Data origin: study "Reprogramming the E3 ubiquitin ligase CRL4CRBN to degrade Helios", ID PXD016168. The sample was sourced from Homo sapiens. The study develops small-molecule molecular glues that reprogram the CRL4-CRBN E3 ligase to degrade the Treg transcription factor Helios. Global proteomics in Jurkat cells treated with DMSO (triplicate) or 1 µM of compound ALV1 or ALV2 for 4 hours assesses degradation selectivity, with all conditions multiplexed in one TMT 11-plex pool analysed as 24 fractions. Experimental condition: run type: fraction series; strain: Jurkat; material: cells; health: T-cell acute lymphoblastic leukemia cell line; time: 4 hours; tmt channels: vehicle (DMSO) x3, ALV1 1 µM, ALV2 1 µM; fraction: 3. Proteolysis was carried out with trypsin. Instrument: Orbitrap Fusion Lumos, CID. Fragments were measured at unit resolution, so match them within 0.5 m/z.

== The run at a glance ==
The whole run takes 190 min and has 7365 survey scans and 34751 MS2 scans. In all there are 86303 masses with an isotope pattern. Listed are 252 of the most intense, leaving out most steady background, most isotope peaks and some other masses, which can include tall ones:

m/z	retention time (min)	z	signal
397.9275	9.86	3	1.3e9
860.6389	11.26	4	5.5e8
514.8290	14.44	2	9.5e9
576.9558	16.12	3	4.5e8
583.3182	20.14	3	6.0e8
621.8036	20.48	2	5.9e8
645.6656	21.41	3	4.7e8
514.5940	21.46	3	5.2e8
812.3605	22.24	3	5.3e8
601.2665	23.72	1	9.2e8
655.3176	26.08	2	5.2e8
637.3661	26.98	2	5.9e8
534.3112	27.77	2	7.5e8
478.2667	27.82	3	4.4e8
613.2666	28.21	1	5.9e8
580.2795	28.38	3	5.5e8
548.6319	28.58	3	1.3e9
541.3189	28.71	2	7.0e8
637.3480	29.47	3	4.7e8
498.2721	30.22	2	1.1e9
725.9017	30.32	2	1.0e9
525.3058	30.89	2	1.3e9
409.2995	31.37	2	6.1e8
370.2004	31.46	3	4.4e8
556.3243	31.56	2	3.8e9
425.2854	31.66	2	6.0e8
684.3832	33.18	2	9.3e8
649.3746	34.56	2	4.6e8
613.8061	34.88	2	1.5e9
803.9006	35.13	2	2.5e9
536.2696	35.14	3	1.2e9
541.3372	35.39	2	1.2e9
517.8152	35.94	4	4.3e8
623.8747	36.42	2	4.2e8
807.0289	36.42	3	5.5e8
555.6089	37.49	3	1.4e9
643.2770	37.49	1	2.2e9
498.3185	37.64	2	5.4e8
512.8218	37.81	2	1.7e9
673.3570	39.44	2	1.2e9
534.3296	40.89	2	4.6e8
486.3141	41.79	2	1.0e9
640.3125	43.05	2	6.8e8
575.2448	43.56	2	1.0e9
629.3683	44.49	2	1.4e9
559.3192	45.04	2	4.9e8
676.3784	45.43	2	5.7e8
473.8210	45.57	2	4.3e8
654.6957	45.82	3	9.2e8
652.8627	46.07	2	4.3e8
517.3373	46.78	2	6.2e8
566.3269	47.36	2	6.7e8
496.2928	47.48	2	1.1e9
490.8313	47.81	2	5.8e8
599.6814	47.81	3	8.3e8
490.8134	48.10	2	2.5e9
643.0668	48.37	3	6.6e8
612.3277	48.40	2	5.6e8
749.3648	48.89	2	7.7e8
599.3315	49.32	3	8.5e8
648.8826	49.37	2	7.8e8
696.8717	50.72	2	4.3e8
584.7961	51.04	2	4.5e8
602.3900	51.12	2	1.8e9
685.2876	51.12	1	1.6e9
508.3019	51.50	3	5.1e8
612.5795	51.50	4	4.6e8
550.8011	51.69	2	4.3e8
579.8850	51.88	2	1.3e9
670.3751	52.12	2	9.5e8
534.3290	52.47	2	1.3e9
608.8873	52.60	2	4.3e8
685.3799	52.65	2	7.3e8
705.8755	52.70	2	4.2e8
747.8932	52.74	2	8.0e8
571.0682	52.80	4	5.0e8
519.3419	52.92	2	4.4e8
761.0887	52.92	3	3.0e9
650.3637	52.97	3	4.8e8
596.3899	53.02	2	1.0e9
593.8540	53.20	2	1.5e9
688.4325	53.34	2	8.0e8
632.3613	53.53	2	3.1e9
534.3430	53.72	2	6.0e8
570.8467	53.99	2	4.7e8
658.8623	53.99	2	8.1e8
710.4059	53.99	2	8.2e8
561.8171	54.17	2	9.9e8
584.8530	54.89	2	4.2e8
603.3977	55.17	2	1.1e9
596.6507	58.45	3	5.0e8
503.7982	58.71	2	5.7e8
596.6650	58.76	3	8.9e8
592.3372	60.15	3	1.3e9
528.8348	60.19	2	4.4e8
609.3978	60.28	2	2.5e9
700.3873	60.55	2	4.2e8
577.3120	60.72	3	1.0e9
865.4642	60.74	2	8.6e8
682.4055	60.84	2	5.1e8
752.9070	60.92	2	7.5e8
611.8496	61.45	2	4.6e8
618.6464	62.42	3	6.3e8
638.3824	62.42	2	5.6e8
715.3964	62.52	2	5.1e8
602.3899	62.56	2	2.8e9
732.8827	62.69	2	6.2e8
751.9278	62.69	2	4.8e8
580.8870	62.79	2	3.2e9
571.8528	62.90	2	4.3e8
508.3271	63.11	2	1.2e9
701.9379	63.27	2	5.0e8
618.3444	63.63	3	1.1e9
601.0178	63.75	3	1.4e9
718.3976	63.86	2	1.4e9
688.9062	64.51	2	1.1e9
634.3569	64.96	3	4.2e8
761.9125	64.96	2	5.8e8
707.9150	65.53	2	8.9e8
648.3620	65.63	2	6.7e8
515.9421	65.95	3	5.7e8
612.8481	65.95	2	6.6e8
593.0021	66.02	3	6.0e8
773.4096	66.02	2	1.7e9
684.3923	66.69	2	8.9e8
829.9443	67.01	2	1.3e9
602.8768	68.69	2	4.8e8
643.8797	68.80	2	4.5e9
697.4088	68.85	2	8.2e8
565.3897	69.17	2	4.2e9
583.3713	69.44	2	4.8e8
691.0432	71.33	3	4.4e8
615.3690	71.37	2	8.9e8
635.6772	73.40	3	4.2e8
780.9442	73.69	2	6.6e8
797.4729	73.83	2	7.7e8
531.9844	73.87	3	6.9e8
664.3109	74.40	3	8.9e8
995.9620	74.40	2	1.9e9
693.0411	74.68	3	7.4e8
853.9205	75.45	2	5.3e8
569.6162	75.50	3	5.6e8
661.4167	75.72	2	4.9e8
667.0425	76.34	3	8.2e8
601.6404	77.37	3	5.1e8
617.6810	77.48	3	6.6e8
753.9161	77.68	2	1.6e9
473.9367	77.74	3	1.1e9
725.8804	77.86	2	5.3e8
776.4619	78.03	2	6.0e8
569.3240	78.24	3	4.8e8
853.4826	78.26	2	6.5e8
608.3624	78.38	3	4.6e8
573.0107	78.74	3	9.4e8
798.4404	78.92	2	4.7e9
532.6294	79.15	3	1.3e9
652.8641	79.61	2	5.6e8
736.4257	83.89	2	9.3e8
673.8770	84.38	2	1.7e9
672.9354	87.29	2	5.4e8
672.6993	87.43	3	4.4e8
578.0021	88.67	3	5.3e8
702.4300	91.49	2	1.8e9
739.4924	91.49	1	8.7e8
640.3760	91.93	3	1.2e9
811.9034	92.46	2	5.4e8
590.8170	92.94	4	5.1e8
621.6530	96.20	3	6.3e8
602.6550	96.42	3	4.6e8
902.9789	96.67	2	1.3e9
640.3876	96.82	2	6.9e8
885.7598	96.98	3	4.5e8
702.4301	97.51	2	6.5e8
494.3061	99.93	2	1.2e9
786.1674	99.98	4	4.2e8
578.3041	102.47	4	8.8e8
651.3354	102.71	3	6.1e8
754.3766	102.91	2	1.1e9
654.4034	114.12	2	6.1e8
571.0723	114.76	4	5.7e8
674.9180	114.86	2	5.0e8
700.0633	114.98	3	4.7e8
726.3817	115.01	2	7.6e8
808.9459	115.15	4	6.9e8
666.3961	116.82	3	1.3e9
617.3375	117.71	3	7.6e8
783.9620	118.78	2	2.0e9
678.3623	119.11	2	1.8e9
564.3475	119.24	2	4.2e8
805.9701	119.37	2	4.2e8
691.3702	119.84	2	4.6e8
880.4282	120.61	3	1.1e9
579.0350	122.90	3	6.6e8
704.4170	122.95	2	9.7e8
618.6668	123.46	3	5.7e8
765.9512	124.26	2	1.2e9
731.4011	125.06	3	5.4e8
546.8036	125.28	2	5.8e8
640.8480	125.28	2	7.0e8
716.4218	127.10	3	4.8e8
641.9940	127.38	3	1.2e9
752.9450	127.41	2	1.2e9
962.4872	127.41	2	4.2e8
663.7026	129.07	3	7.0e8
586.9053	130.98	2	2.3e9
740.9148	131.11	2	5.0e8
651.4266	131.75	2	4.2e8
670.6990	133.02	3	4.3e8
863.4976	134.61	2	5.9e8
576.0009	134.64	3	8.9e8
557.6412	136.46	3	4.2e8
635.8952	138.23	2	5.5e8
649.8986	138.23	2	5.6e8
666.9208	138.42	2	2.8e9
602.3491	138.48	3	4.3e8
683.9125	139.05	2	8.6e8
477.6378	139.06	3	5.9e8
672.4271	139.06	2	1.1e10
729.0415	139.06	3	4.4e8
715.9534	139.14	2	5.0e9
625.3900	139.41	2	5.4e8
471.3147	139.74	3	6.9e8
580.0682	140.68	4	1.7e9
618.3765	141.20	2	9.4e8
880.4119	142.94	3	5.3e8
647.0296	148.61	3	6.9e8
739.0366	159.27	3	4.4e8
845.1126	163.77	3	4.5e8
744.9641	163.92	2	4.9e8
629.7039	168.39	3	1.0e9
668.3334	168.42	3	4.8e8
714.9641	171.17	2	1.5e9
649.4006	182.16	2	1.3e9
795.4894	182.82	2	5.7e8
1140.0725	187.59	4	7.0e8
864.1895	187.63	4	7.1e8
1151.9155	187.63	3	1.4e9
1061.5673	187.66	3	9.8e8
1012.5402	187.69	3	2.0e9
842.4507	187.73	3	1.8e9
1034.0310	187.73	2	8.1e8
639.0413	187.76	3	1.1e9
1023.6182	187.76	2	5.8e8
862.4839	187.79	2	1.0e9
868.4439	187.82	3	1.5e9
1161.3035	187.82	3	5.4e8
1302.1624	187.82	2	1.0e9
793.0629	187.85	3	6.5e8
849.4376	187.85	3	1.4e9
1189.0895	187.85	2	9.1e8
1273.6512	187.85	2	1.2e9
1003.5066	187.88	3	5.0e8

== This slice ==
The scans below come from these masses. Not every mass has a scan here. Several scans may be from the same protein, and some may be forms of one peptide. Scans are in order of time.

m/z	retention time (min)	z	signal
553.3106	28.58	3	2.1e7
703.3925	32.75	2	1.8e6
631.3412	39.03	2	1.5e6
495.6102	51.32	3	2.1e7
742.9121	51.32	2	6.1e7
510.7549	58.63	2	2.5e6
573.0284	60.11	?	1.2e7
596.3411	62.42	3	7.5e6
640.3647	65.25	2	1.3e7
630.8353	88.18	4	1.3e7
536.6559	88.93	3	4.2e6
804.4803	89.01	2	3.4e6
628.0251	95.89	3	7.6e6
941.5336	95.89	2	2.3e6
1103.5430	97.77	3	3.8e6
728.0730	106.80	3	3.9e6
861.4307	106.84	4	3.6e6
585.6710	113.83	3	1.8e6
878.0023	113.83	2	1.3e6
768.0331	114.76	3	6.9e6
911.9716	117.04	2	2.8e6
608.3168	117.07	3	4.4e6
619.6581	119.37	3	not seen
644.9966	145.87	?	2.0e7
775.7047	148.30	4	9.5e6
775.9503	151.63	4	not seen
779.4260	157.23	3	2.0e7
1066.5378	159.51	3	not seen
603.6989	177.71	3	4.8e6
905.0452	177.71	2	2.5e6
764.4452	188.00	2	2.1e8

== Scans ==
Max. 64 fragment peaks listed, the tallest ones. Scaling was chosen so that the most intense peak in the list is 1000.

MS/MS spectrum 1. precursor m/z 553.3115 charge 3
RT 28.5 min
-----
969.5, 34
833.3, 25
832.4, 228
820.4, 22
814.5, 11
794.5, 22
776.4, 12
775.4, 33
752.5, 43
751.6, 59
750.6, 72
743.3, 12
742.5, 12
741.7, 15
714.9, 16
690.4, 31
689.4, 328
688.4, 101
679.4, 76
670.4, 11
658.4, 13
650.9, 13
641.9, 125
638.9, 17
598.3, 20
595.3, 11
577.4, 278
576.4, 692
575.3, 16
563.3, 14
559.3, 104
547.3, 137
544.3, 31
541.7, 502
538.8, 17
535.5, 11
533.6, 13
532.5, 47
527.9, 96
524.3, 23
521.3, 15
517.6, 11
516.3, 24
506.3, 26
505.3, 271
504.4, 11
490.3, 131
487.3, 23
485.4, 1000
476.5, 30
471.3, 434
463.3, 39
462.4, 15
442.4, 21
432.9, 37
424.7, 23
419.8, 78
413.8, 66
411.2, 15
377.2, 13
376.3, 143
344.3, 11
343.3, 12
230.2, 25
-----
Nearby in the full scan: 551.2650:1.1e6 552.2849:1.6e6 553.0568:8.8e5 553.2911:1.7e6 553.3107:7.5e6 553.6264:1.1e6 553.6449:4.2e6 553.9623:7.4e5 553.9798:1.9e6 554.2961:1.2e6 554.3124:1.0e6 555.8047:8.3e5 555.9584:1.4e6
Interpreted peaks: 485.4 (b7++) | 576.4 (y3+) | 541.7 (b8++) | 689.4 (y4+) | 505.3 (y2+) | 832.4 (b6+) | 376.3 (y1+) | 547.3 (precursor-H2O+++) | 641.9 (b10++) | 559.3 (b3+) | 688.4 (b4+) | 413.8 (y5++) | 969.5 (b7+) | 775.4 (b5+) | 690.4 (y4+ iso1) | 506.3 (y2+ iso1) | 833.3 (b6+ iso1) | 487.3 (y2-H2O+) | 442.4 (y6++) | 377.2 (y1+ iso1) | 776.4 (b5+ iso1)
Top hit: [TMT6plex]-ITDESGHLAEK[TMT6plex]
Estimated confidence: secure

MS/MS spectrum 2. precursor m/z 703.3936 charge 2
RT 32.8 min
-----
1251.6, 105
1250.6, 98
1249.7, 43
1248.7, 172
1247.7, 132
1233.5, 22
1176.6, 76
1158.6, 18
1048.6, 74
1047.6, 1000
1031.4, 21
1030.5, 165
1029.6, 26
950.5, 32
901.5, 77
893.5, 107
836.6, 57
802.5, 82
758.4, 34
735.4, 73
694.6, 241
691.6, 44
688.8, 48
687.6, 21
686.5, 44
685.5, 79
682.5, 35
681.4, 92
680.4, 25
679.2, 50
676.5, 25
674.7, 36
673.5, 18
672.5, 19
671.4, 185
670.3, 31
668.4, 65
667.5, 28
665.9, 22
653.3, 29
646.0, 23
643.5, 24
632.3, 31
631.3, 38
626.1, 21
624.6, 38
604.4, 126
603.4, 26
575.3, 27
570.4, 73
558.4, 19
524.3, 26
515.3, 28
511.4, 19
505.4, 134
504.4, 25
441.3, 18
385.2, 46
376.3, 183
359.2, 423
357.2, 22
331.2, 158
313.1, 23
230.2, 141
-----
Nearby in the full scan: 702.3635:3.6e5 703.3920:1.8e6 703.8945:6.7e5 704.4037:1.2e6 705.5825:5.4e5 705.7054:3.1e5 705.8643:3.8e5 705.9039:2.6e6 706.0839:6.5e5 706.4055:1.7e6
Interpreted peaks: 1047.6 (y7+) | 359.2 (b1+) | 694.6 (precursor-H2O++) | 671.4 (b4+) | 376.3 (y1+) | 1030.5 (b7+) | 331.2 (a1+) | 505.4 (y2+) | 604.4 (y3+) | 802.5 (b5+) | 901.5 (b6+) | 1048.6 (y7+ iso1) | 735.4 (y4+) | 570.4 (b3+) | 836.6 (y5+) | 950.5 (y6+) | 653.3 (b4-H2O+) | 524.3 (y7++) | 1029.6 (y7-H2O+) | 643.5 (a4+) | 1031.4 (b7+ iso1) | 672.5 (b4+ iso1)
Top hit: [TMT6plex]-EPNTMVEK[TMT6plex]
Estimated confidence: secure

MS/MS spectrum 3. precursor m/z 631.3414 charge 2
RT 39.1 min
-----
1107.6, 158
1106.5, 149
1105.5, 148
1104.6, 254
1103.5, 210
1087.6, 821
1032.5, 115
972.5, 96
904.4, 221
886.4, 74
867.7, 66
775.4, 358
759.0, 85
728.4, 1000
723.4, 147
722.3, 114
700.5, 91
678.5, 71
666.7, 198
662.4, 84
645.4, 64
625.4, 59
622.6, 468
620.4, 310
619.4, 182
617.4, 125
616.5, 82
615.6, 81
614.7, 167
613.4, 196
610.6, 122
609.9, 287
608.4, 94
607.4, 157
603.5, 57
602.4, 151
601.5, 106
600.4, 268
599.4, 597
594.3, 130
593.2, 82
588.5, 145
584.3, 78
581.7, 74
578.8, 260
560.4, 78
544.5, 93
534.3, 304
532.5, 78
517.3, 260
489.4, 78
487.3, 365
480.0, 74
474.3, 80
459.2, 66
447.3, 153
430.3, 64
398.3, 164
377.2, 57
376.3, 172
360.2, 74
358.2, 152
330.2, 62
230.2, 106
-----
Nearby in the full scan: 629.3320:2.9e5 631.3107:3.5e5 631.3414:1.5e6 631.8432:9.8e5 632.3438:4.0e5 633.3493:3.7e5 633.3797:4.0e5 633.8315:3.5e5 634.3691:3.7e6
Interpreted peaks: 728.4 (b4+) | 1087.6 (b7+) | 622.6 (precursor-H2O++) | 487.3 (b2+) | 775.4 (y6+) | 534.3 (y4+) | 600.4 (b3+) | 517.3 (y4-NH3+) | 904.4 (y7+) | 358.2 (b1+) | 601.5 (b3+ iso1) | 972.5 (b6+) | 700.5 (a4+) | 662.4 (y5+) | 886.4 (y7-H2O+) | 459.2 (a2+) | 645.4 (y5-NH3+) | 330.2 (a1+)
Top hit: [TMT6plex]-QELQPFDR
Estimated confidence: secure

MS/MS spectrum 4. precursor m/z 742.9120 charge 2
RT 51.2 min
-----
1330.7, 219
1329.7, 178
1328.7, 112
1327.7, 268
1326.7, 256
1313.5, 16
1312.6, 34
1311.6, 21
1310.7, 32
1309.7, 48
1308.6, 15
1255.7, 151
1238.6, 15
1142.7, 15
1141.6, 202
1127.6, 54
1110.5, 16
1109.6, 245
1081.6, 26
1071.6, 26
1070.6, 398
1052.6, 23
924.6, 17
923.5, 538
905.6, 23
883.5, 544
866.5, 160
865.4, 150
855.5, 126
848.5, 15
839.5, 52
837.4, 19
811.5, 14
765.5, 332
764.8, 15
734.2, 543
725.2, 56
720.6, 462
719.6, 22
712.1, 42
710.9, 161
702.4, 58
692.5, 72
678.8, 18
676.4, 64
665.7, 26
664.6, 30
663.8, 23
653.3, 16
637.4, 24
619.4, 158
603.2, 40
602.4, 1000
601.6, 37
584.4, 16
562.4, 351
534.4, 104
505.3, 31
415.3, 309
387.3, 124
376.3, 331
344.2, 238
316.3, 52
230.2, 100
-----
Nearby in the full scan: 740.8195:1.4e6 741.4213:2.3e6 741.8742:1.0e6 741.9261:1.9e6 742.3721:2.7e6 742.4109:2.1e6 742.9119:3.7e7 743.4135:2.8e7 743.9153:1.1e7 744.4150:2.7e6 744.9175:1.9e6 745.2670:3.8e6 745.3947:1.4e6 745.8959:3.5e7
Interpreted peaks: 602.4 (y3+) | 883.5 (b6+) | 734.2 (precursor-H2O++) | 923.5 (y6+) | 720.6 (b5+) | 1070.6 (y7+) | 562.4 (b3+) | 765.5 (y4+) | 376.3 (y1+) | 415.3 (b2+) | 1109.6 (b8+) | 344.2 (b1+) | 1141.6 (y8+) | 866.5 (y5+) | 619.4 (b4+) | 865.4 (b6-H2O+) | 855.5 (a6+) | 387.3 (a2+) | 534.4 (a3+) | 692.5 (a5+) | 702.4 (b5-H2O+) | 316.3 (a1+) | 603.2 (y3+ iso1) | 505.3 (y2+) | 1081.6 (a8+) | 1071.6 (y7+ iso1) | 905.6 (y6-H2O+) | 1052.6 (y7-H2O+) | 924.6 (y6+ iso1) | 584.4 (y3-H2O+) | 1110.5 (b8+ iso1) | 1142.7 (y8+ iso1) | 848.5 (y5-H2O+)
Top hit: [TMT6plex]-NAFGTYPEK[TMT6plex]
Estimated confidence: secure

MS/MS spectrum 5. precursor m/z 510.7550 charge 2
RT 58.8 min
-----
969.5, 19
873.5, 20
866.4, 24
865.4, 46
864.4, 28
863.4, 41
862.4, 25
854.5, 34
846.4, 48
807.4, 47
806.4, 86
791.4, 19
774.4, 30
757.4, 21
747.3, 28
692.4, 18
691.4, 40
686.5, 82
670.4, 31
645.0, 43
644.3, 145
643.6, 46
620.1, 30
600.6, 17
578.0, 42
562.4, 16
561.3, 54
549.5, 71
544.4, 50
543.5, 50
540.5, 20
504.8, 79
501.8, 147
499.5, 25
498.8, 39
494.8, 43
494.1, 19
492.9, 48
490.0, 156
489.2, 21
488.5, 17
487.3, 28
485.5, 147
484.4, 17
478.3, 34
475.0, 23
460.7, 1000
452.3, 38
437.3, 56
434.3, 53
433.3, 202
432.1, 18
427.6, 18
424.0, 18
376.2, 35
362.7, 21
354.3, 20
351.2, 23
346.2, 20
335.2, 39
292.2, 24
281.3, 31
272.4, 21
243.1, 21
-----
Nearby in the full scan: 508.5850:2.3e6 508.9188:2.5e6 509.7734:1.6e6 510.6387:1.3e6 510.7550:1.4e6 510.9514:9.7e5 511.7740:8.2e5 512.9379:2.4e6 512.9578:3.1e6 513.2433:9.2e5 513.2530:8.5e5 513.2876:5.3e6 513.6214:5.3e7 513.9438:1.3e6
Interpreted peaks: no ion series assigned
Top hit: not identified

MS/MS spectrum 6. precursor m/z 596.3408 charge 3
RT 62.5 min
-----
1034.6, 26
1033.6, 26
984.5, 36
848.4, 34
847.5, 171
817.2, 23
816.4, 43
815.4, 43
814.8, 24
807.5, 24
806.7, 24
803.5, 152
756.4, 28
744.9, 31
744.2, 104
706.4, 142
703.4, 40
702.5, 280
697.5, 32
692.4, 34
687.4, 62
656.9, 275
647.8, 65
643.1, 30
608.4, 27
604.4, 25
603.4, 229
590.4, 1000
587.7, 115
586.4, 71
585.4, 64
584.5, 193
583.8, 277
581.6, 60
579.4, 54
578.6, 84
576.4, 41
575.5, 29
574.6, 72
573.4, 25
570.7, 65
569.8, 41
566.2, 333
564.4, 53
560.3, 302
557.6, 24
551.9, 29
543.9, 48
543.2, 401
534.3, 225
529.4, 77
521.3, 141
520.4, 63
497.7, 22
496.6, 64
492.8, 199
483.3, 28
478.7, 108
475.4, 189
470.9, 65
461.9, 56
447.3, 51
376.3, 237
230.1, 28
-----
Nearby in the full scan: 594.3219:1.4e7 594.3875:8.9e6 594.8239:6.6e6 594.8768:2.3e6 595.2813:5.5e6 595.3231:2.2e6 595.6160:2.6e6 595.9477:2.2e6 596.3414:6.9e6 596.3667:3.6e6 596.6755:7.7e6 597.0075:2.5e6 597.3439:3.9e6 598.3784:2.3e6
Interpreted peaks: 590.4 (precursor-H2O+++) | 543.2 (b7++) | 702.5 (y4+) | 583.8 (b8-H2O++) | 656.9 (b9++) | 376.3 (y1+) | 603.4 (y3+) | 534.3 (b7-H2O++) | 492.8 (b6++) | 475.4 (y2+) | 847.5 (b5+) | 803.5 (y5+) | 706.4 (b10++) | 744.2 (y10++) | 586.4 (y3-NH3+) | 470.9 (y6++) | 703.4 (y4+ iso1) | 984.5 (b6+) | 848.4 (b5+ iso1) | 604.4 (y3+ iso1)
Top hit: [TMT6plex]-ALC[Carbamidomethyl]LC[Carbamidomethyl]HTVQVK[TMT6plex]
Estimated confidence: secure

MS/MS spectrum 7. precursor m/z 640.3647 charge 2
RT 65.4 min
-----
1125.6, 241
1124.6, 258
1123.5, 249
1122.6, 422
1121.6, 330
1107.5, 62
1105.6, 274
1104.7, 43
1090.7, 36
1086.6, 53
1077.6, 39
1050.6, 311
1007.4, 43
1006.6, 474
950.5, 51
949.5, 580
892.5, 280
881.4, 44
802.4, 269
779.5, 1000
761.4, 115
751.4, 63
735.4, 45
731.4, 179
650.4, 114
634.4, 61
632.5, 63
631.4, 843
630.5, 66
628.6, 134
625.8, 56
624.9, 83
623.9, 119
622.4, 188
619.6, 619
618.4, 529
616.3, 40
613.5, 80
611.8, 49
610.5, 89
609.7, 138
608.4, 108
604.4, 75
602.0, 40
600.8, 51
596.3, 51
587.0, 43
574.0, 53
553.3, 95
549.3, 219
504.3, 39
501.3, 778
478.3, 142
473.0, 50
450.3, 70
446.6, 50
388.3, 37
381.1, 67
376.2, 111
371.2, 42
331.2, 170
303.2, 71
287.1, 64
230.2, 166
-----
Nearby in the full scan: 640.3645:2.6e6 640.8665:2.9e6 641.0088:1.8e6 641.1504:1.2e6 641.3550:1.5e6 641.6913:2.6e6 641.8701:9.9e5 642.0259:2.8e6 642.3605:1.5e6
Interpreted peaks: 779.5 (b5+) | 631.4 (precursor-H2O++) | 501.3 (y4+) | 949.5 (y8+) | 1006.6 (b7+) | 892.5 (b6+) | 1105.6 (b8+) | 802.4 (y7+) | 549.3 (b3+) | 622.4 (a4+) | 731.4 (y6+) | 331.2 (b1+) | 478.3 (b2+) | 761.4 (b5-H2O+) | 650.4 (b4+) | 303.2 (a1+) | 450.3 (a2+) | 751.4 (a5+) | 950.5 (y8+ iso1) | 1007.4 (b7+ iso1) | 371.2 (y3-NH3+) | 1077.6 (a8+) | 388.3 (y3+)
Top hit: [TMT6plex]-TFATELNVR
Estimated confidence: secure

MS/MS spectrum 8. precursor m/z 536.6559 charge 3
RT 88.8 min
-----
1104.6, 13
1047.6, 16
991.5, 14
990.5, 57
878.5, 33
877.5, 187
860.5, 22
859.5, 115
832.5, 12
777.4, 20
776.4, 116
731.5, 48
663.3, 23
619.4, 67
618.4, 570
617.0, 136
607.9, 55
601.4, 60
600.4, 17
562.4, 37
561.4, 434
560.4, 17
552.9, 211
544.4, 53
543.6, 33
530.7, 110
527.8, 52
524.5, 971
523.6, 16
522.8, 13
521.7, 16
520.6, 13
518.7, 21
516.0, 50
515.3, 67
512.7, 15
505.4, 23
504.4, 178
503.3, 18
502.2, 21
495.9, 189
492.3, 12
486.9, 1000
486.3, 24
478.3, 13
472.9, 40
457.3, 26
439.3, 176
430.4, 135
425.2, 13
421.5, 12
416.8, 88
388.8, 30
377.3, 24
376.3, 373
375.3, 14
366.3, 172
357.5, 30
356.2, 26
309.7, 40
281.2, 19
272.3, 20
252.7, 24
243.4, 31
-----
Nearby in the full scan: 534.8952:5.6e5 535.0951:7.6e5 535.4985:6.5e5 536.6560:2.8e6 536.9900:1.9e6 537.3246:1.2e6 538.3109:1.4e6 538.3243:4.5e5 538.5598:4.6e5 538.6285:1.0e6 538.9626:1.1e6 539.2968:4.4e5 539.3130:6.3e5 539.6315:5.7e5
Interpreted peaks: 486.9 (b7-H2O++) | 524.5 (b8++) | 618.4 (y4+) | 561.4 (y3+) | 376.3 (y1+) | 552.9 (b9++) | 495.9 (b7++) | 877.5 (b6+) | 504.4 (y2+) | 439.3 (b6++) | 366.3 (y5++) | 617.0 (b10++) | 430.4 (b6-H2O++) | 776.4 (b5+) | 859.5 (b6-H2O+) | 530.7 (precursor-H2O+++) | 416.8 (y6++) | 515.3 (b8-H2O++) | 619.4 (y4+ iso1) | 601.4 (y4-NH3+) | 990.5 (b7+) | 731.5 (y5+) | 309.7 (y4++) | 562.4 (y3+ iso1) | 878.5 (b6+ iso1) | 388.8 (b5++) | 377.3 (y1+ iso1) | 252.7 (y2++) | 505.4 (y2+ iso1) | 663.3 (b4+) | 777.4 (b5+ iso1) | 1047.6 (b8+) | 991.5 (b7+ iso1) | 1104.6 (b9+) | 492.3 (b2+) | 832.5 (y6+)
Top hit: [TMT6plex]-YVNGLTLGGQK[TMT6plex]
Estimated confidence: secure

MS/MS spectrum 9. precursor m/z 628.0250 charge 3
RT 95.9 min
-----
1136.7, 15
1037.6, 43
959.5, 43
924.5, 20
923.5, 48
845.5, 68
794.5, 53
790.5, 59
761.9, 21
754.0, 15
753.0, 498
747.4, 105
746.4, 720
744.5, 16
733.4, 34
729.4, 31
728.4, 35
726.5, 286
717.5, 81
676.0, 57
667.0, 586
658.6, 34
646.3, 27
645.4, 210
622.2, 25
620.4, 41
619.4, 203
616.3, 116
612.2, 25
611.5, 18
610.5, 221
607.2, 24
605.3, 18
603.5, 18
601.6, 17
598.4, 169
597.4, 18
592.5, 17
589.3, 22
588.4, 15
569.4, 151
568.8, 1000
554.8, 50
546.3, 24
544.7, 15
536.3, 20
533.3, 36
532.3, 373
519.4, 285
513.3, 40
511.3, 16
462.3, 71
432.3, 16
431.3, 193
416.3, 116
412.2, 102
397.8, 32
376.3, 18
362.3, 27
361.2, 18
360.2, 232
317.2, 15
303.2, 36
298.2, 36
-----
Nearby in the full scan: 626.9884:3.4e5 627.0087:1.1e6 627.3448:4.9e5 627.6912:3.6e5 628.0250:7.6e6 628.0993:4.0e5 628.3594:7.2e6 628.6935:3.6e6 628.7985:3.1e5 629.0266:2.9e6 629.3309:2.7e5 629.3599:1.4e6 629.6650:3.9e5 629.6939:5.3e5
Interpreted peaks: 568.8 (b9++) | 746.4 (y7+) | 667.0 (b11-H2O++) | 753.0 (b13-H2O++) | 532.3 (y5+) | 726.5 (b12++) | 519.4 (b8++) | 360.2 (y3+) | 610.5 (b10-H2O++) | 645.4 (y6+) | 619.4 (b10++) | 431.3 (y4+) | 598.4 (a4+) | 416.3 (b2+) | 747.4 (y7+ iso1) | 717.5 (b12-H2O++) | 845.5 (y8+) | 790.5 (b14++) | 676.0 (b11++) | 794.5 (b6+) | 923.5 (b7+) | 959.5 (y9+) | 1037.6 (b8+) | 513.3 (b3+) | 533.3 (y5+ iso1) | 303.2 (y2+) | 728.4 (y7-H2O+) | 646.3 (y6+ iso1) | 761.9 (b13++) | 924.5 (b7+ iso1) | 361.2 (y3+ iso1) | 432.3 (y4+ iso1) | 1136.7 (b9+) | 317.2 (b1+)
Top hit: [TMT6plex]-SVPLPAENVTITAGQR
Estimated confidence: secure

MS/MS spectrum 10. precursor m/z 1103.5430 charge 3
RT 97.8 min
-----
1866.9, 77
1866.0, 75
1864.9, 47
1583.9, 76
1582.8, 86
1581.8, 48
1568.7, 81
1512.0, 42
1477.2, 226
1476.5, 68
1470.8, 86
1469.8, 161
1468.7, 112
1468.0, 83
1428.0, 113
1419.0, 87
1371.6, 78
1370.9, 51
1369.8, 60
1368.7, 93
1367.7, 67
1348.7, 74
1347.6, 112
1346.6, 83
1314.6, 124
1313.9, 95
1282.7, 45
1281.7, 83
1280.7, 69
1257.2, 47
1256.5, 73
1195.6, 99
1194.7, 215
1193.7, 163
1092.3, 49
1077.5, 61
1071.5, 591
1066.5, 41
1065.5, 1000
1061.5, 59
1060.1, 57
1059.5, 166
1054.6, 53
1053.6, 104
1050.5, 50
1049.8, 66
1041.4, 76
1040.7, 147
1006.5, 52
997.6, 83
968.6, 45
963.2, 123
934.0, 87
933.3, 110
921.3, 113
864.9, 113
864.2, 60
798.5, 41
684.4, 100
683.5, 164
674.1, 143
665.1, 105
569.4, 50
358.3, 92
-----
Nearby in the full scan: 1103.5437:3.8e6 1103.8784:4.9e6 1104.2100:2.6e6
Interpreted peaks: 683.5 (y6+) | 1193.7 (y11+) | 674.1 (b11-H3PO4++) | 921.3 (b15++) | 1428.0 (y27++) | 1468.7 (y14+) | 933.3 (y18++) | 1053.6 (b8+) | 1313.9 (b23++) | 358.3 (b1+) | 1419.0 (b25++ or y27-H2O++) | 1346.6 (b11-H3PO4+) | 1280.7 (y12+) | 1476.5 (y28++) | 1367.7 (y13+) | 1060.1 (y20++) | 1054.6 (b8+ iso1) | 569.4 (y5+) | 1581.8 (y15+) | 1864.9 (y18+) | 968.6 (y9+) | 798.5 (y7+)
Top hit: [TMT6plex]-QPPGTQQSHSS[Phospho]PGEITSSPQGLDNPALLR
Estimated confidence: favoured
Close rivals: [TMT6plex]-QPPGTQQSHS[Phospho]SPGEITSSPQGLDNPALLR, outside chance
The peaks do not settle the modification site.

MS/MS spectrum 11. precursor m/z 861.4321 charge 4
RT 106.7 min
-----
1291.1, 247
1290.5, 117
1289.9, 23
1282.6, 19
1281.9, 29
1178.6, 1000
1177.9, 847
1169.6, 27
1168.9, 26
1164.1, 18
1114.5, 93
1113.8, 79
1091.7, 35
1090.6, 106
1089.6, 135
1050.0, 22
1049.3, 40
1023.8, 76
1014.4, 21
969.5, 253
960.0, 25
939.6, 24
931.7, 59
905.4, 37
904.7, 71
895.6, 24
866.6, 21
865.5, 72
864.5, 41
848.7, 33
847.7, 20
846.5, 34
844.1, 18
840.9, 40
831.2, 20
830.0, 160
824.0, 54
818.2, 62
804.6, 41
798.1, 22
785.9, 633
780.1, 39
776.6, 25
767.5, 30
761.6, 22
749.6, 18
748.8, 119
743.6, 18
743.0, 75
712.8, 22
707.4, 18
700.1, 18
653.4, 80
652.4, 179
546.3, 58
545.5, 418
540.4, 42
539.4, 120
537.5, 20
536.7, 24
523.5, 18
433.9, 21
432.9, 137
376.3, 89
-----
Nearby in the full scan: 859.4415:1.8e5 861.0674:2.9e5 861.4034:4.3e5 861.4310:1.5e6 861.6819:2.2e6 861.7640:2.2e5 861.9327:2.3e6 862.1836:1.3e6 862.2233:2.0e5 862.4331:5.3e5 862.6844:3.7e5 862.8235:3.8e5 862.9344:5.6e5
Interpreted peaks: 1177.9 (b19++) | 545.5 (y7++) | 969.5 (b16++) | 652.4 (y3+) | 432.9 (y5++) | 1089.6 (y7+) | 539.4 (y2+) | 1290.5 (b21++) | 1090.6 (y7+ iso1) | 1114.5 (y17++) | 376.3 (y1+) | 653.4 (y3+ iso1) | 1113.8 (b18++) | 904.7 (b15++) | 540.4 (y2+ iso1) | 864.5 (y5+) | 846.5 (y5-H2O+) | 767.5 (y4+)
Top hit: [TMT6plex]-GFHTEEDIGGLHATIEC[Carbamidomethyl]EQPQPDLYK[TMT6plex]
Estimated confidence: secure

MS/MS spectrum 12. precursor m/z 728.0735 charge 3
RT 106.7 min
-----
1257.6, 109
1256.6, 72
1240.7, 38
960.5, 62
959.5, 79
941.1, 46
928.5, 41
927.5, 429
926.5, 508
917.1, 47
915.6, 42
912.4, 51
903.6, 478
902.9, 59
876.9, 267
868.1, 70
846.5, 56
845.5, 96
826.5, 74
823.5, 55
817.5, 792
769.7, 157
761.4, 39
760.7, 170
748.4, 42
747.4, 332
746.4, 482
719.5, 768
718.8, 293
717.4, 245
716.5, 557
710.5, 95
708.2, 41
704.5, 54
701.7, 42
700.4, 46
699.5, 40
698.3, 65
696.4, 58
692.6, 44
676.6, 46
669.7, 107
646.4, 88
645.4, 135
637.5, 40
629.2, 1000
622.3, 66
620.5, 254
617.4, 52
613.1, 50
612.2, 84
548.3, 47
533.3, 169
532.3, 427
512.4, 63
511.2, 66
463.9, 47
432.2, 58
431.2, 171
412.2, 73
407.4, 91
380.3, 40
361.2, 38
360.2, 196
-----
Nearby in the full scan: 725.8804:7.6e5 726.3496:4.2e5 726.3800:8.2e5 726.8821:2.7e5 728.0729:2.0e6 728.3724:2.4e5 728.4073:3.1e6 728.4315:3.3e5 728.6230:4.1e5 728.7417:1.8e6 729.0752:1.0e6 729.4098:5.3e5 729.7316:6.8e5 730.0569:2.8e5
Relative to scan 9, the neutral mass is about 300.15 Da heavier. The peaks in common include scan 9's y3+, y4+, y5+, y6+, y7+, y8+ and y9+. Shifted by that mass, divided by the ion's charge: scan 9's b1+ to 617.4 (b4+ here), b2+ to 716.5 (b5+ here), b8++ to 669.7 (b11++ here), b9++ to 718.8 (b12++ here), b10++ to 769.7 (b13++ here).
Interpreted peaks: 629.2 (y12++) | 716.5 (b5+) | 926.5 (b7+) | 746.4 (y7+) | 532.3 (y5+) | 718.8 (b12++) | 876.9 (b15++) | 717.4 (b5+ iso1) | 360.2 (y3+) | 431.2 (y4+) | 533.3 (y5+ iso1) | 769.7 (b13++) | 645.4 (y6+) | 669.7 (b11++) | 845.5 (y8+) | 407.4 (b6++) | 612.2 (b10++) | 959.5 (y9+) | 1256.6 (y12+) | 698.3 (b5-H2O+) | 960.5 (y9+ iso1) | 432.2 (y4+ iso1) | 846.5 (y8+ iso1) | 617.4 (b4+) | 361.2 (y3+ iso1)
Top hit: [TMT6plex]-NVSSVPLPAENVTITAGQR
Estimated confidence: secure

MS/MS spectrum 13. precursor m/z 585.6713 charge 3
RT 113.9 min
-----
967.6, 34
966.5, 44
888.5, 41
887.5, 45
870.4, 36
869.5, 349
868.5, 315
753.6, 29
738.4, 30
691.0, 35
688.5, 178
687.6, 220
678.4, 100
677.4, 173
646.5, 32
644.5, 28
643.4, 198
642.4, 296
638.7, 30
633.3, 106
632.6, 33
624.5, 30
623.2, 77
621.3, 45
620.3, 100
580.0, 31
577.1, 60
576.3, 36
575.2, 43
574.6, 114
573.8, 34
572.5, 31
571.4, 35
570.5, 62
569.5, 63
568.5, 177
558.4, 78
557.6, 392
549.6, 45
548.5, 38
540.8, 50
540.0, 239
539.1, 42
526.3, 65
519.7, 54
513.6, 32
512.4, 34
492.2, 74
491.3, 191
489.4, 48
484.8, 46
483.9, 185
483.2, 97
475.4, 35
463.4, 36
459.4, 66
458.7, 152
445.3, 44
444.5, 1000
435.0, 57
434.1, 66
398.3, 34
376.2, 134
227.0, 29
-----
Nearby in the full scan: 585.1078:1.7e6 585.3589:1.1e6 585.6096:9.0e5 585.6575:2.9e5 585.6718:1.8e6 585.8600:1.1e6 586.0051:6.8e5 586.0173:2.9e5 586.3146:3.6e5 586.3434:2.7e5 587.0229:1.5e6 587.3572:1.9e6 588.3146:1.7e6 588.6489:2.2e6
Interpreted peaks: 444.5 (y6++) | 557.6 (y8++) | 868.5 (b6+) | 642.4 (b4+) | 540.0 (b8++) | 491.3 (y2+) | 568.5 (b9++) | 677.4 (y4+) | 376.2 (y1+) | 633.3 (b10++) | 678.4 (y4+ iso1) | 620.3 (y3+) | 483.2 (b7++) | 492.2 (y2+ iso1) | 621.3 (y3+ iso1) | 887.5 (y6+)
Top hit: [TMT6plex]-ALEVPEPLGEDK[TMT6plex]
Estimated confidence: secure

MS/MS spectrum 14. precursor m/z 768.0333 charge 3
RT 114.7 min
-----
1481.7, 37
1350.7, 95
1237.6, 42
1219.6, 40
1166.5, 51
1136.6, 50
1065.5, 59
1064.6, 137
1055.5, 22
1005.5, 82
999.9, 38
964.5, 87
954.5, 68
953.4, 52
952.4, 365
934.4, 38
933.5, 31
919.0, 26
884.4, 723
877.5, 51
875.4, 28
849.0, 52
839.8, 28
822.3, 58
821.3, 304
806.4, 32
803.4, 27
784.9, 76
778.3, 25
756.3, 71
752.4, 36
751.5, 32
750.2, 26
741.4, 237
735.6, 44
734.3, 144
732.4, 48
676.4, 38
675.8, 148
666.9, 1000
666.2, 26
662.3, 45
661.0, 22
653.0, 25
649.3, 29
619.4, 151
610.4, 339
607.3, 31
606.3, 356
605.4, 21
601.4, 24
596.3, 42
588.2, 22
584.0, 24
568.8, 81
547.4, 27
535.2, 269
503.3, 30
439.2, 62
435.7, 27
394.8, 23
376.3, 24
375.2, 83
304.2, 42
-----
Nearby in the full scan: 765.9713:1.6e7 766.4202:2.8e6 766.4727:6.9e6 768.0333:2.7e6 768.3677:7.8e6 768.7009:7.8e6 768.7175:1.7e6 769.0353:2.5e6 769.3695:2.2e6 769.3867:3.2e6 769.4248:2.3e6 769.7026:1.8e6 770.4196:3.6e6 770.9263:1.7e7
Interpreted peaks: 666.9 (b11-H2O++) | 884.4 (b15++) | 952.4 (y8+) | 606.3 (y5+) | 610.4 (b10-H2O++) | 821.3 (y7+) | 535.2 (y4+) | 741.4 (b12++) | 619.4 (b10++) | 675.8 (b11++) | 734.3 (y6+) | 1064.6 (b18++) | 1350.7 (b11+) | 964.5 (b16++) | 375.2 (y3+) | 1005.5 (b8+) | 568.8 (b9++) | 784.9 (b13++) | 822.3 (y7+ iso1) | 849.0 (b14++) | 953.4 (y8+ iso1) | 877.5 (b7+) | 1166.5 (y10+) | 1136.6 (b9+) | 662.3 (b4+) | 304.2 (y2+) | 1237.6 (b10+) | 1219.6 (b10-H2O+) | 934.4 (y8-H2O+) | 1481.7 (b12+) | 806.4 (b6+) | 607.3 (y5+ iso1) | 649.3 (y11++) | 875.4 (b15-H2O++) | 803.4 (y7-H2O+) | 547.4 (b3+) | 376.3 (y3+ iso1) | 584.0 (y10++) | 588.2 (y5-H2O+) | 1055.5 (b18-H2O++)
Top hit: [TMT6plex]-AFVDSGAQMTIMSQAC[Carbamidomethyl]AER
Estimated confidence: secure

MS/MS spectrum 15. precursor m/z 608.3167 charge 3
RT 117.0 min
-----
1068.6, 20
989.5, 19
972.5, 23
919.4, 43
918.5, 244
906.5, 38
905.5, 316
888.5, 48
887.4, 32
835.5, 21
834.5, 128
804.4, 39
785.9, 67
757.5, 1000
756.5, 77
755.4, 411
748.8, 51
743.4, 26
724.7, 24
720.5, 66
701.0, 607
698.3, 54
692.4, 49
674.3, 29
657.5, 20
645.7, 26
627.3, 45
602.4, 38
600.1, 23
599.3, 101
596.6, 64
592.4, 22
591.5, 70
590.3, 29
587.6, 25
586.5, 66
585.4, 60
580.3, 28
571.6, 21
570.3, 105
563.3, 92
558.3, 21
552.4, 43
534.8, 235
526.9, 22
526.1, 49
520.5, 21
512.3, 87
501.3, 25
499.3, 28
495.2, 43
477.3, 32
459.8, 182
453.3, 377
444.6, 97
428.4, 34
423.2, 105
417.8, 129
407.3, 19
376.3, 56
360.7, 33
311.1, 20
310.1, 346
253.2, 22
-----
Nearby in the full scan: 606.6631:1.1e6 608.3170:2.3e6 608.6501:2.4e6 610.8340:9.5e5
Interpreted peaks: 757.5 (b11++) | 701.0 (b10++) | 755.4 (y7+) | 453.3 (b6++) | 310.1 (y3+) | 905.5 (b6+) | 918.5 (y8+) | 534.8 (b7++) | 459.8 (y8++) | 417.8 (b5++) | 834.5 (b5+) | 423.2 (y4+) | 570.3 (y5+) | 563.3 (b8++) | 756.5 (y7+ iso1) | 591.5 (b3+) | 785.9 (b12++) | 720.5 (b4+) | 627.3 (b9++) | 919.4 (y8+ iso1) | 495.2 (y9++) | 906.5 (b6+ iso1) | 428.4 (b2+) | 972.5 (y9-NH3+) | 253.2 (y2+) | 592.4 (b3+ iso1) | 835.5 (b5+ iso1) | 1068.6 (b7+) | 989.5 (y9+)
Top hit: [TMT6plex]-VVYENAYGQFIGPH
Estimated confidence: secure

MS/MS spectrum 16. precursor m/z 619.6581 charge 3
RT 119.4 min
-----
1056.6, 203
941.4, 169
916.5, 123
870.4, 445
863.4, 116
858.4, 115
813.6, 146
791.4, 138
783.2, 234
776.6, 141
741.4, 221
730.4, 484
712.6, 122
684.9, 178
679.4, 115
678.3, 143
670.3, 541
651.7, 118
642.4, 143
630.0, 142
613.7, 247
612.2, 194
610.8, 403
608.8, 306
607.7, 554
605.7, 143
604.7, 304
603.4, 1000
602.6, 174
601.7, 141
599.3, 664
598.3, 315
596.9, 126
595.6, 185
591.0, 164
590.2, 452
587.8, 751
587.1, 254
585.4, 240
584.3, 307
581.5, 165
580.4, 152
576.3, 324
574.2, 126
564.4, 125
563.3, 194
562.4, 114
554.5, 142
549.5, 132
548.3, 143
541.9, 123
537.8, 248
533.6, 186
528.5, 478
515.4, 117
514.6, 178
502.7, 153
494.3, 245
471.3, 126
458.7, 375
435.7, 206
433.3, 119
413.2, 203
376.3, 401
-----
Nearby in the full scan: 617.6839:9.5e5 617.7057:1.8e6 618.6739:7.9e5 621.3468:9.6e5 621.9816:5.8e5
Interpreted peaks: 599.3 (y5+) | 670.3 (y6+) | 730.4 (b4+) | 870.4 (y8+) | 537.8 (b7++) | 613.7 (precursor-H2O+++) | 435.7 (y8++) | 1056.6 (b7-H2O+) | 413.2 (y3+) | 941.4 (y9+) | 630.0 (b9++) | 791.4 (b12++) | 471.3 (y9++) | 916.5 (b5+)
Top hit: [TMT6plex]-WVSQWASLAAN[Deamidated]HTR
Estimated confidence: secure

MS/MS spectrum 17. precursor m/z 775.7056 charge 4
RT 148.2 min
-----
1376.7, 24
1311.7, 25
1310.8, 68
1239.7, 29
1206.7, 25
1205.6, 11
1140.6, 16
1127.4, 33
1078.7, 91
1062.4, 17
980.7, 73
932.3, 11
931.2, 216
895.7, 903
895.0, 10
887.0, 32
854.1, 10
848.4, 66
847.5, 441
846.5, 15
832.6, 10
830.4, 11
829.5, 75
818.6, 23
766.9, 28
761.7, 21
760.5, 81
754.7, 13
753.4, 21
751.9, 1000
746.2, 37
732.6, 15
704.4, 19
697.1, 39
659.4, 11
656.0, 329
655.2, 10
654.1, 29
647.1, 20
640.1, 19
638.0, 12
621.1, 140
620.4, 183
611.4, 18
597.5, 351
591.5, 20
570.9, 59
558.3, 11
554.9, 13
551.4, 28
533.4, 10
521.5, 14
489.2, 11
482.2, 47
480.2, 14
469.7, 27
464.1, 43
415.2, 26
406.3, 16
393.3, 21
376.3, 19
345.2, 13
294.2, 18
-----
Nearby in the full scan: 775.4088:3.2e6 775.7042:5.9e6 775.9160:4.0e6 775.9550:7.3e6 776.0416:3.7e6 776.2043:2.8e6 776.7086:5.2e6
Interpreted peaks: 751.9 (y20+++) | 895.7 (y15++) | 847.5 (b6+) | 597.5 (y15+++) | 656.0 (b11++) | 931.2 (y16++ or b17-H2O++) | 620.4 (b10++) | 621.1 (y16+++) | 1078.7 (y19++) | 760.5 (b5+) | 829.5 (b6-H2O+) | 980.7 (y17++) | 1310.8 (b11+) | 848.4 (b6+ iso1) | 697.1 (y11++) | 1127.4 (y20++) | 1239.7 (b10+) | 469.7 (y6++) | 1311.7 (b11+ iso1) | 818.6 (y13++) | 830.4 (b6-H2O+ iso1)
Top hit: [TMT6plex]-SLQTTSPPVVAPGNENGLAVPVPLRK[TMT6plex]
Estimated confidence: secure

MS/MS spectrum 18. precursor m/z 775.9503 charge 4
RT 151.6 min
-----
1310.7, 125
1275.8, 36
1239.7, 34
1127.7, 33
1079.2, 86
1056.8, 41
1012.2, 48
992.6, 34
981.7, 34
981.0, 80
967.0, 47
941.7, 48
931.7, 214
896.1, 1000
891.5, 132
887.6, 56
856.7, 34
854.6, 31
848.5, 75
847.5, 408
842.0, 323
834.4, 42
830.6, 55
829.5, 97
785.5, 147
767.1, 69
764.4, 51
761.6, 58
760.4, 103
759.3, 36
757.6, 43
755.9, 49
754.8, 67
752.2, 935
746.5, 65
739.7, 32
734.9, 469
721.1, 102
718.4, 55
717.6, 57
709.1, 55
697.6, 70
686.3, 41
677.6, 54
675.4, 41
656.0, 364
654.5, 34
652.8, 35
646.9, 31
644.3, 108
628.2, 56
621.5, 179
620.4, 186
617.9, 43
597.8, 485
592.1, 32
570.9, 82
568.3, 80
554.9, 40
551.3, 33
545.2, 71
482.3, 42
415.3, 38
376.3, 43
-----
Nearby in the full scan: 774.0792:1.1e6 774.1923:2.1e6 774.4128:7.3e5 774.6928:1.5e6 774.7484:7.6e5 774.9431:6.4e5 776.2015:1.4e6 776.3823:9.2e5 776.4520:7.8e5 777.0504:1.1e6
Compared with scan 17, the neutral mass is about 0.98 Da heavier. Shared peaks include scan 17's b11+, b11++, y15++, y15+++, y17++, y19++, y20++ and y20+++.
Interpreted peaks: 896.1 (y15++) | 752.2 (y20+++) | 597.8 (y15+++) | 847.5 (b6+ or y14++) | 656.0 (b11++) | 931.7 (y16++ or b17-H2O++) | 620.4 (b10++) | 891.5 (y24+++) | 1310.7 (b11+) | 760.4 (b5+) | 829.5 (b6-H2O+) | 1079.2 (y19++) | 570.9 (b9++) | 981.0 (y17++) | 761.6 (b5+ iso1) | 830.6 (b6-H2O+ iso1) | 376.3 (y1+) | 1239.7 (b10+) | 1127.7 (y20++) | 854.6 (b15++)
Top hit: [TMT6plex]-SLQTTSPPVVAPGNEN[Deamidated]GLAVPVPLRK[TMT6plex]
Estimated confidence: probable
Close rivals: [TMT6plex]-SLQTTSPPVVAPGN[Deamidated]ENGLAVPVPLRK[TMT6plex], outside chance
The peaks do not settle the modification site.

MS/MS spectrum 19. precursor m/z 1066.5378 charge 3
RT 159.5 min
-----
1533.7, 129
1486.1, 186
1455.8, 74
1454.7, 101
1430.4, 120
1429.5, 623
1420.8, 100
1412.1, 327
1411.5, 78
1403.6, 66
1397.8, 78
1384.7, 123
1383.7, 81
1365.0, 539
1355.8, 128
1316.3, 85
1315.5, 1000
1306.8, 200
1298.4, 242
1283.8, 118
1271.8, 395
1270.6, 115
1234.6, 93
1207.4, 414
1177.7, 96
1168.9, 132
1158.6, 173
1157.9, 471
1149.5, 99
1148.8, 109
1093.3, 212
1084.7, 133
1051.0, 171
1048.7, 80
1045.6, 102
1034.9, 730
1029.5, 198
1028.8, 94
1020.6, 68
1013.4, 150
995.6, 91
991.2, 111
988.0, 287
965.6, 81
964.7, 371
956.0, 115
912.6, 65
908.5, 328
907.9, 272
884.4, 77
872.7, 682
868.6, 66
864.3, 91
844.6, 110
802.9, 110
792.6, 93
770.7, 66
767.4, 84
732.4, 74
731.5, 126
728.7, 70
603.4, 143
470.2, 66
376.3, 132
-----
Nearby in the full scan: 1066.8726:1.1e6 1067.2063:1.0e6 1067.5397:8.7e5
Interpreted peaks: 1315.5 (y21++) | 872.7 (y13++) | 1429.5 (y23++) | 1365.0 (y22++) | 1157.9 (y18++) | 1207.4 (y19++) | 1271.8 (y20++) | 964.7 (y15++) | 1412.1 (b25++) | 907.9 (y14++) | 1298.4 (b23++) | 1093.3 (y17++) | 1486.1 (y24++) | 1013.4 (b9+) | 603.4 (y3+) | 376.3 (y1+) | 731.5 (y4+) | 1270.6 (b11+) | 991.2 (y24+++) | 844.6 (y5+) | 1454.7 (b13+) | 1177.7 (b21++) | 1028.8 (y25+++ or y16++) | 792.6 (y12++) | 995.6 (b9-H2O+) | 767.4 (b7-H2O+) | 1383.7 (b12+) | 884.4 (b8+) | 732.4 (y4+ iso1) | 728.7 (y11++) | 470.2 (b4+)
Top hit: NLLEVSEVEQELAC[Carbamidomethyl]QNDHSSALQNIK[TMT6plex]
Estimated confidence: secure

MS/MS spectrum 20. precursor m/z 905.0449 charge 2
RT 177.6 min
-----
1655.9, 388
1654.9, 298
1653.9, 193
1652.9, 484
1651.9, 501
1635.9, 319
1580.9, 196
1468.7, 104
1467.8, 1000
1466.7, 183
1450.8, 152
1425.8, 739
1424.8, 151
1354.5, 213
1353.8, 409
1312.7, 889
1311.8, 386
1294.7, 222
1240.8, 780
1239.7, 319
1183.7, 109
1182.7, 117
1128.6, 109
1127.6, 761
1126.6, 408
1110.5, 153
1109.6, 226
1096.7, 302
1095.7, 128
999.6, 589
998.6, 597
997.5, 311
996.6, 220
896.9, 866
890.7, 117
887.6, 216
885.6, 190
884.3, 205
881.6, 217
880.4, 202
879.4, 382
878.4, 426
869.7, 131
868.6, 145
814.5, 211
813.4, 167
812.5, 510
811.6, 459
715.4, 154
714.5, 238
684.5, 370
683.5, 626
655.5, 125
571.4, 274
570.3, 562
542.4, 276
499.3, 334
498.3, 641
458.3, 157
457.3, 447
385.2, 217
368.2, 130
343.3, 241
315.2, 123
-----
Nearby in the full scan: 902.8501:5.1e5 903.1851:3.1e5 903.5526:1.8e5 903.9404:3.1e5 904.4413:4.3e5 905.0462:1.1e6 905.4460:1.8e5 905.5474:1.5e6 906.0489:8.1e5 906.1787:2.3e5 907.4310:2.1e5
Interpreted peaks: 896.9 (precursor-NH3++) | 498.3 (y4+) | 683.5 (b4+) | 998.6 (y9+) | 570.3 (b3+) | 811.6 (b5+) | 457.3 (b2+) | 1126.6 (y10+) | 1311.8 (b10+) | 1239.7 (y11+) | 542.4 (a3+) | 571.4 (b3+ iso1) | 343.3 (b1+) | 714.5 (y6+) | 1109.6 (y10-NH3+) | 1294.7 (b10-NH3+) | 996.6 (b7+) | 385.2 (y3+) | 1466.7 (y13+) | 458.3 (b2+ iso1) | 1110.5 (y10-NH3+ iso1) | 1424.8 (b11+) | 868.6 (b6+) | 368.2 (y3-NH3+) | 1095.7 (b8+) | 655.5 (a4+) | 315.2 (a1+) | 1182.7 (b9+) | 1183.7 (b9+ iso1)
Top hit: [TMT6plex]-LNLLQGQVSELPLR
Estimated confidence: secure

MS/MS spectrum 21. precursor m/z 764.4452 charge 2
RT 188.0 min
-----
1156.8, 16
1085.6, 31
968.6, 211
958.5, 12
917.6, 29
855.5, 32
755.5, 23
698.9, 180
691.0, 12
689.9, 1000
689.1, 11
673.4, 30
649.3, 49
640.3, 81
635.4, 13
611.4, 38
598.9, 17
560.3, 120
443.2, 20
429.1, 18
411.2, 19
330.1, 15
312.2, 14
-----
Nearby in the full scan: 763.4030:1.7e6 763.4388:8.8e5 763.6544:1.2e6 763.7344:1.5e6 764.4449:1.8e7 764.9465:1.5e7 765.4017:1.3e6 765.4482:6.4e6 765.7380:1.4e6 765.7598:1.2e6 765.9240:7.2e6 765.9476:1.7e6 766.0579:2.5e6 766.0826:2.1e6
Interpreted peaks: 968.6 (b8+) | 560.3 (y5+) | 611.4 (b5+) | 855.5 (b7+) | 1085.6 (y10+) | 673.4 (y6+) | 917.6 (y8+) | 755.5 (precursor-H2O++) | 443.2 (b3+)
Top hit: [TMT6plex]-AAAPAPFLPMTVL
Estimated confidence: probable

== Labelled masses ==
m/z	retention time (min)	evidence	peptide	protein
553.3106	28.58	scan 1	[TMT6plex]-ITDESGHLAEK[TMT6plex]	YLPM1
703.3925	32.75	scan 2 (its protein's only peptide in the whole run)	[TMT6plex]-EPNTMVEK[TMT6plex]	MIA3 (rests on one peptide)
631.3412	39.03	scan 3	[TMT6plex]-QELQPFDR	TCF7
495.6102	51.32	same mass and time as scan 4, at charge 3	[TMT6plex]-NAFGTYPEK[TMT6plex]	TCF7
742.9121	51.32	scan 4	[TMT6plex]-NAFGTYPEK[TMT6plex]	TCF7
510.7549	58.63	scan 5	unknown	-
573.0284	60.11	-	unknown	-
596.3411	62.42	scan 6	[TMT6plex]-ALC[Carbamidomethyl]LC[Carbamidomethyl]HTVQVK[TMT6plex]	ATP11A
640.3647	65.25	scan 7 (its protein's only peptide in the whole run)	[TMT6plex]-TFATELNVR	SH3TC1 (rests on one peptide)
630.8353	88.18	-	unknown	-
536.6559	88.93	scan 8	[TMT6plex]-YVNGLTLGGQK[TMT6plex]	PFN1
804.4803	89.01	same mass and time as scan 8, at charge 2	[TMT6plex]-YVNGLTLGGQK[TMT6plex]	PFN1
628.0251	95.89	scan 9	[TMT6plex]-SVPLPAENVTITAGQR	UBAP2L
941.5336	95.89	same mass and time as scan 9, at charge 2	[TMT6plex]-SVPLPAENVTITAGQR	UBAP2L
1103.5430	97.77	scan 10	[TMT6plex]-QPPGTQQSHSS[Phospho]PGEITSSPQGLDNPALLR (site uncertain)	DDI2
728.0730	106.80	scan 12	[TMT6plex]-NVSSVPLPAENVTITAGQR	UBAP2L
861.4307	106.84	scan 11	[TMT6plex]-GFHTEEDIGGLHATIEC[Carbamidomethyl]EQPQPDLYK[TMT6plex]	ATP11A
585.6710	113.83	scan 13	[TMT6plex]-ALEVPEPLGEDK[TMT6plex]	RBM42
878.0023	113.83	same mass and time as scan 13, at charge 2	[TMT6plex]-ALEVPEPLGEDK[TMT6plex]	RBM42
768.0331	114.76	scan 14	[TMT6plex]-AFVDSGAQMTIMSQAC[Carbamidomethyl]AER	DDI2 (or a close relative)
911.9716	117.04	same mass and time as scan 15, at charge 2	[TMT6plex]-VVYENAYGQFIGPH	TXNRD1
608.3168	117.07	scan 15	[TMT6plex]-VVYENAYGQFIGPH	TXNRD1
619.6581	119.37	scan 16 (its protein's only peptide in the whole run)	[TMT6plex]-WVSQWASLAAN[Deamidated]HTR	CEP170 (rests on one peptide)
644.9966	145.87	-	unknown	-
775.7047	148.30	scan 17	[TMT6plex]-SLQTTSPPVVAPGNENGLAVPVPLRK[TMT6plex]	STK10
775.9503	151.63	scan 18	[TMT6plex]-SLQTTSPPVVAPGNEN[Deamidated]GLAVPVPLRK[TMT6plex] (site uncertain)	STK10
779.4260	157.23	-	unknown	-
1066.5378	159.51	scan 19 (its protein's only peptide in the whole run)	NLLEVSEVEQELAC[Carbamidomethyl]QNDHSSALQNIK[TMT6plex]	VPS45 (rests on one peptide)
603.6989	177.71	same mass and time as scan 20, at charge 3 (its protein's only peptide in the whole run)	[TMT6plex]-LNLLQGQVSELPLR	MRNIP (rests on one peptide)
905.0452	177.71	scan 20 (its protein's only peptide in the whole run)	[TMT6plex]-LNLLQGQVSELPLR	MRNIP (rests on one peptide)
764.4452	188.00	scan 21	[TMT6plex]-AAAPAPFLPMTVL	TCF7

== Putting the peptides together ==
- Scans 3, 4 and 21: 3 peptides of Transcription factor 7 (TCF7, P36402). These scans cover residues 243-250 and 363-384 of its 384 residues.
- Scans 6 and 11: 2 peptides of Phospholipid-transporting ATPase IH (ATP11A, P98196). These scans cover residues 200-225 and 474-484 of its 1134 residues.
- Scans 9 and 12: 2 peptides of Ubiquitin-associated protein 2-like (UBAP2L, Q14157). These scans cover residues 263-281 of its 1087 residues.
- Scans 10 and 14: 2 peptides of Protein DDI1 homolog 2 (DDI2, Q5TDH0). These scans cover residues 111-139 and 249-267 of its 399 residues. 1 of the peptides could also come from a close relative.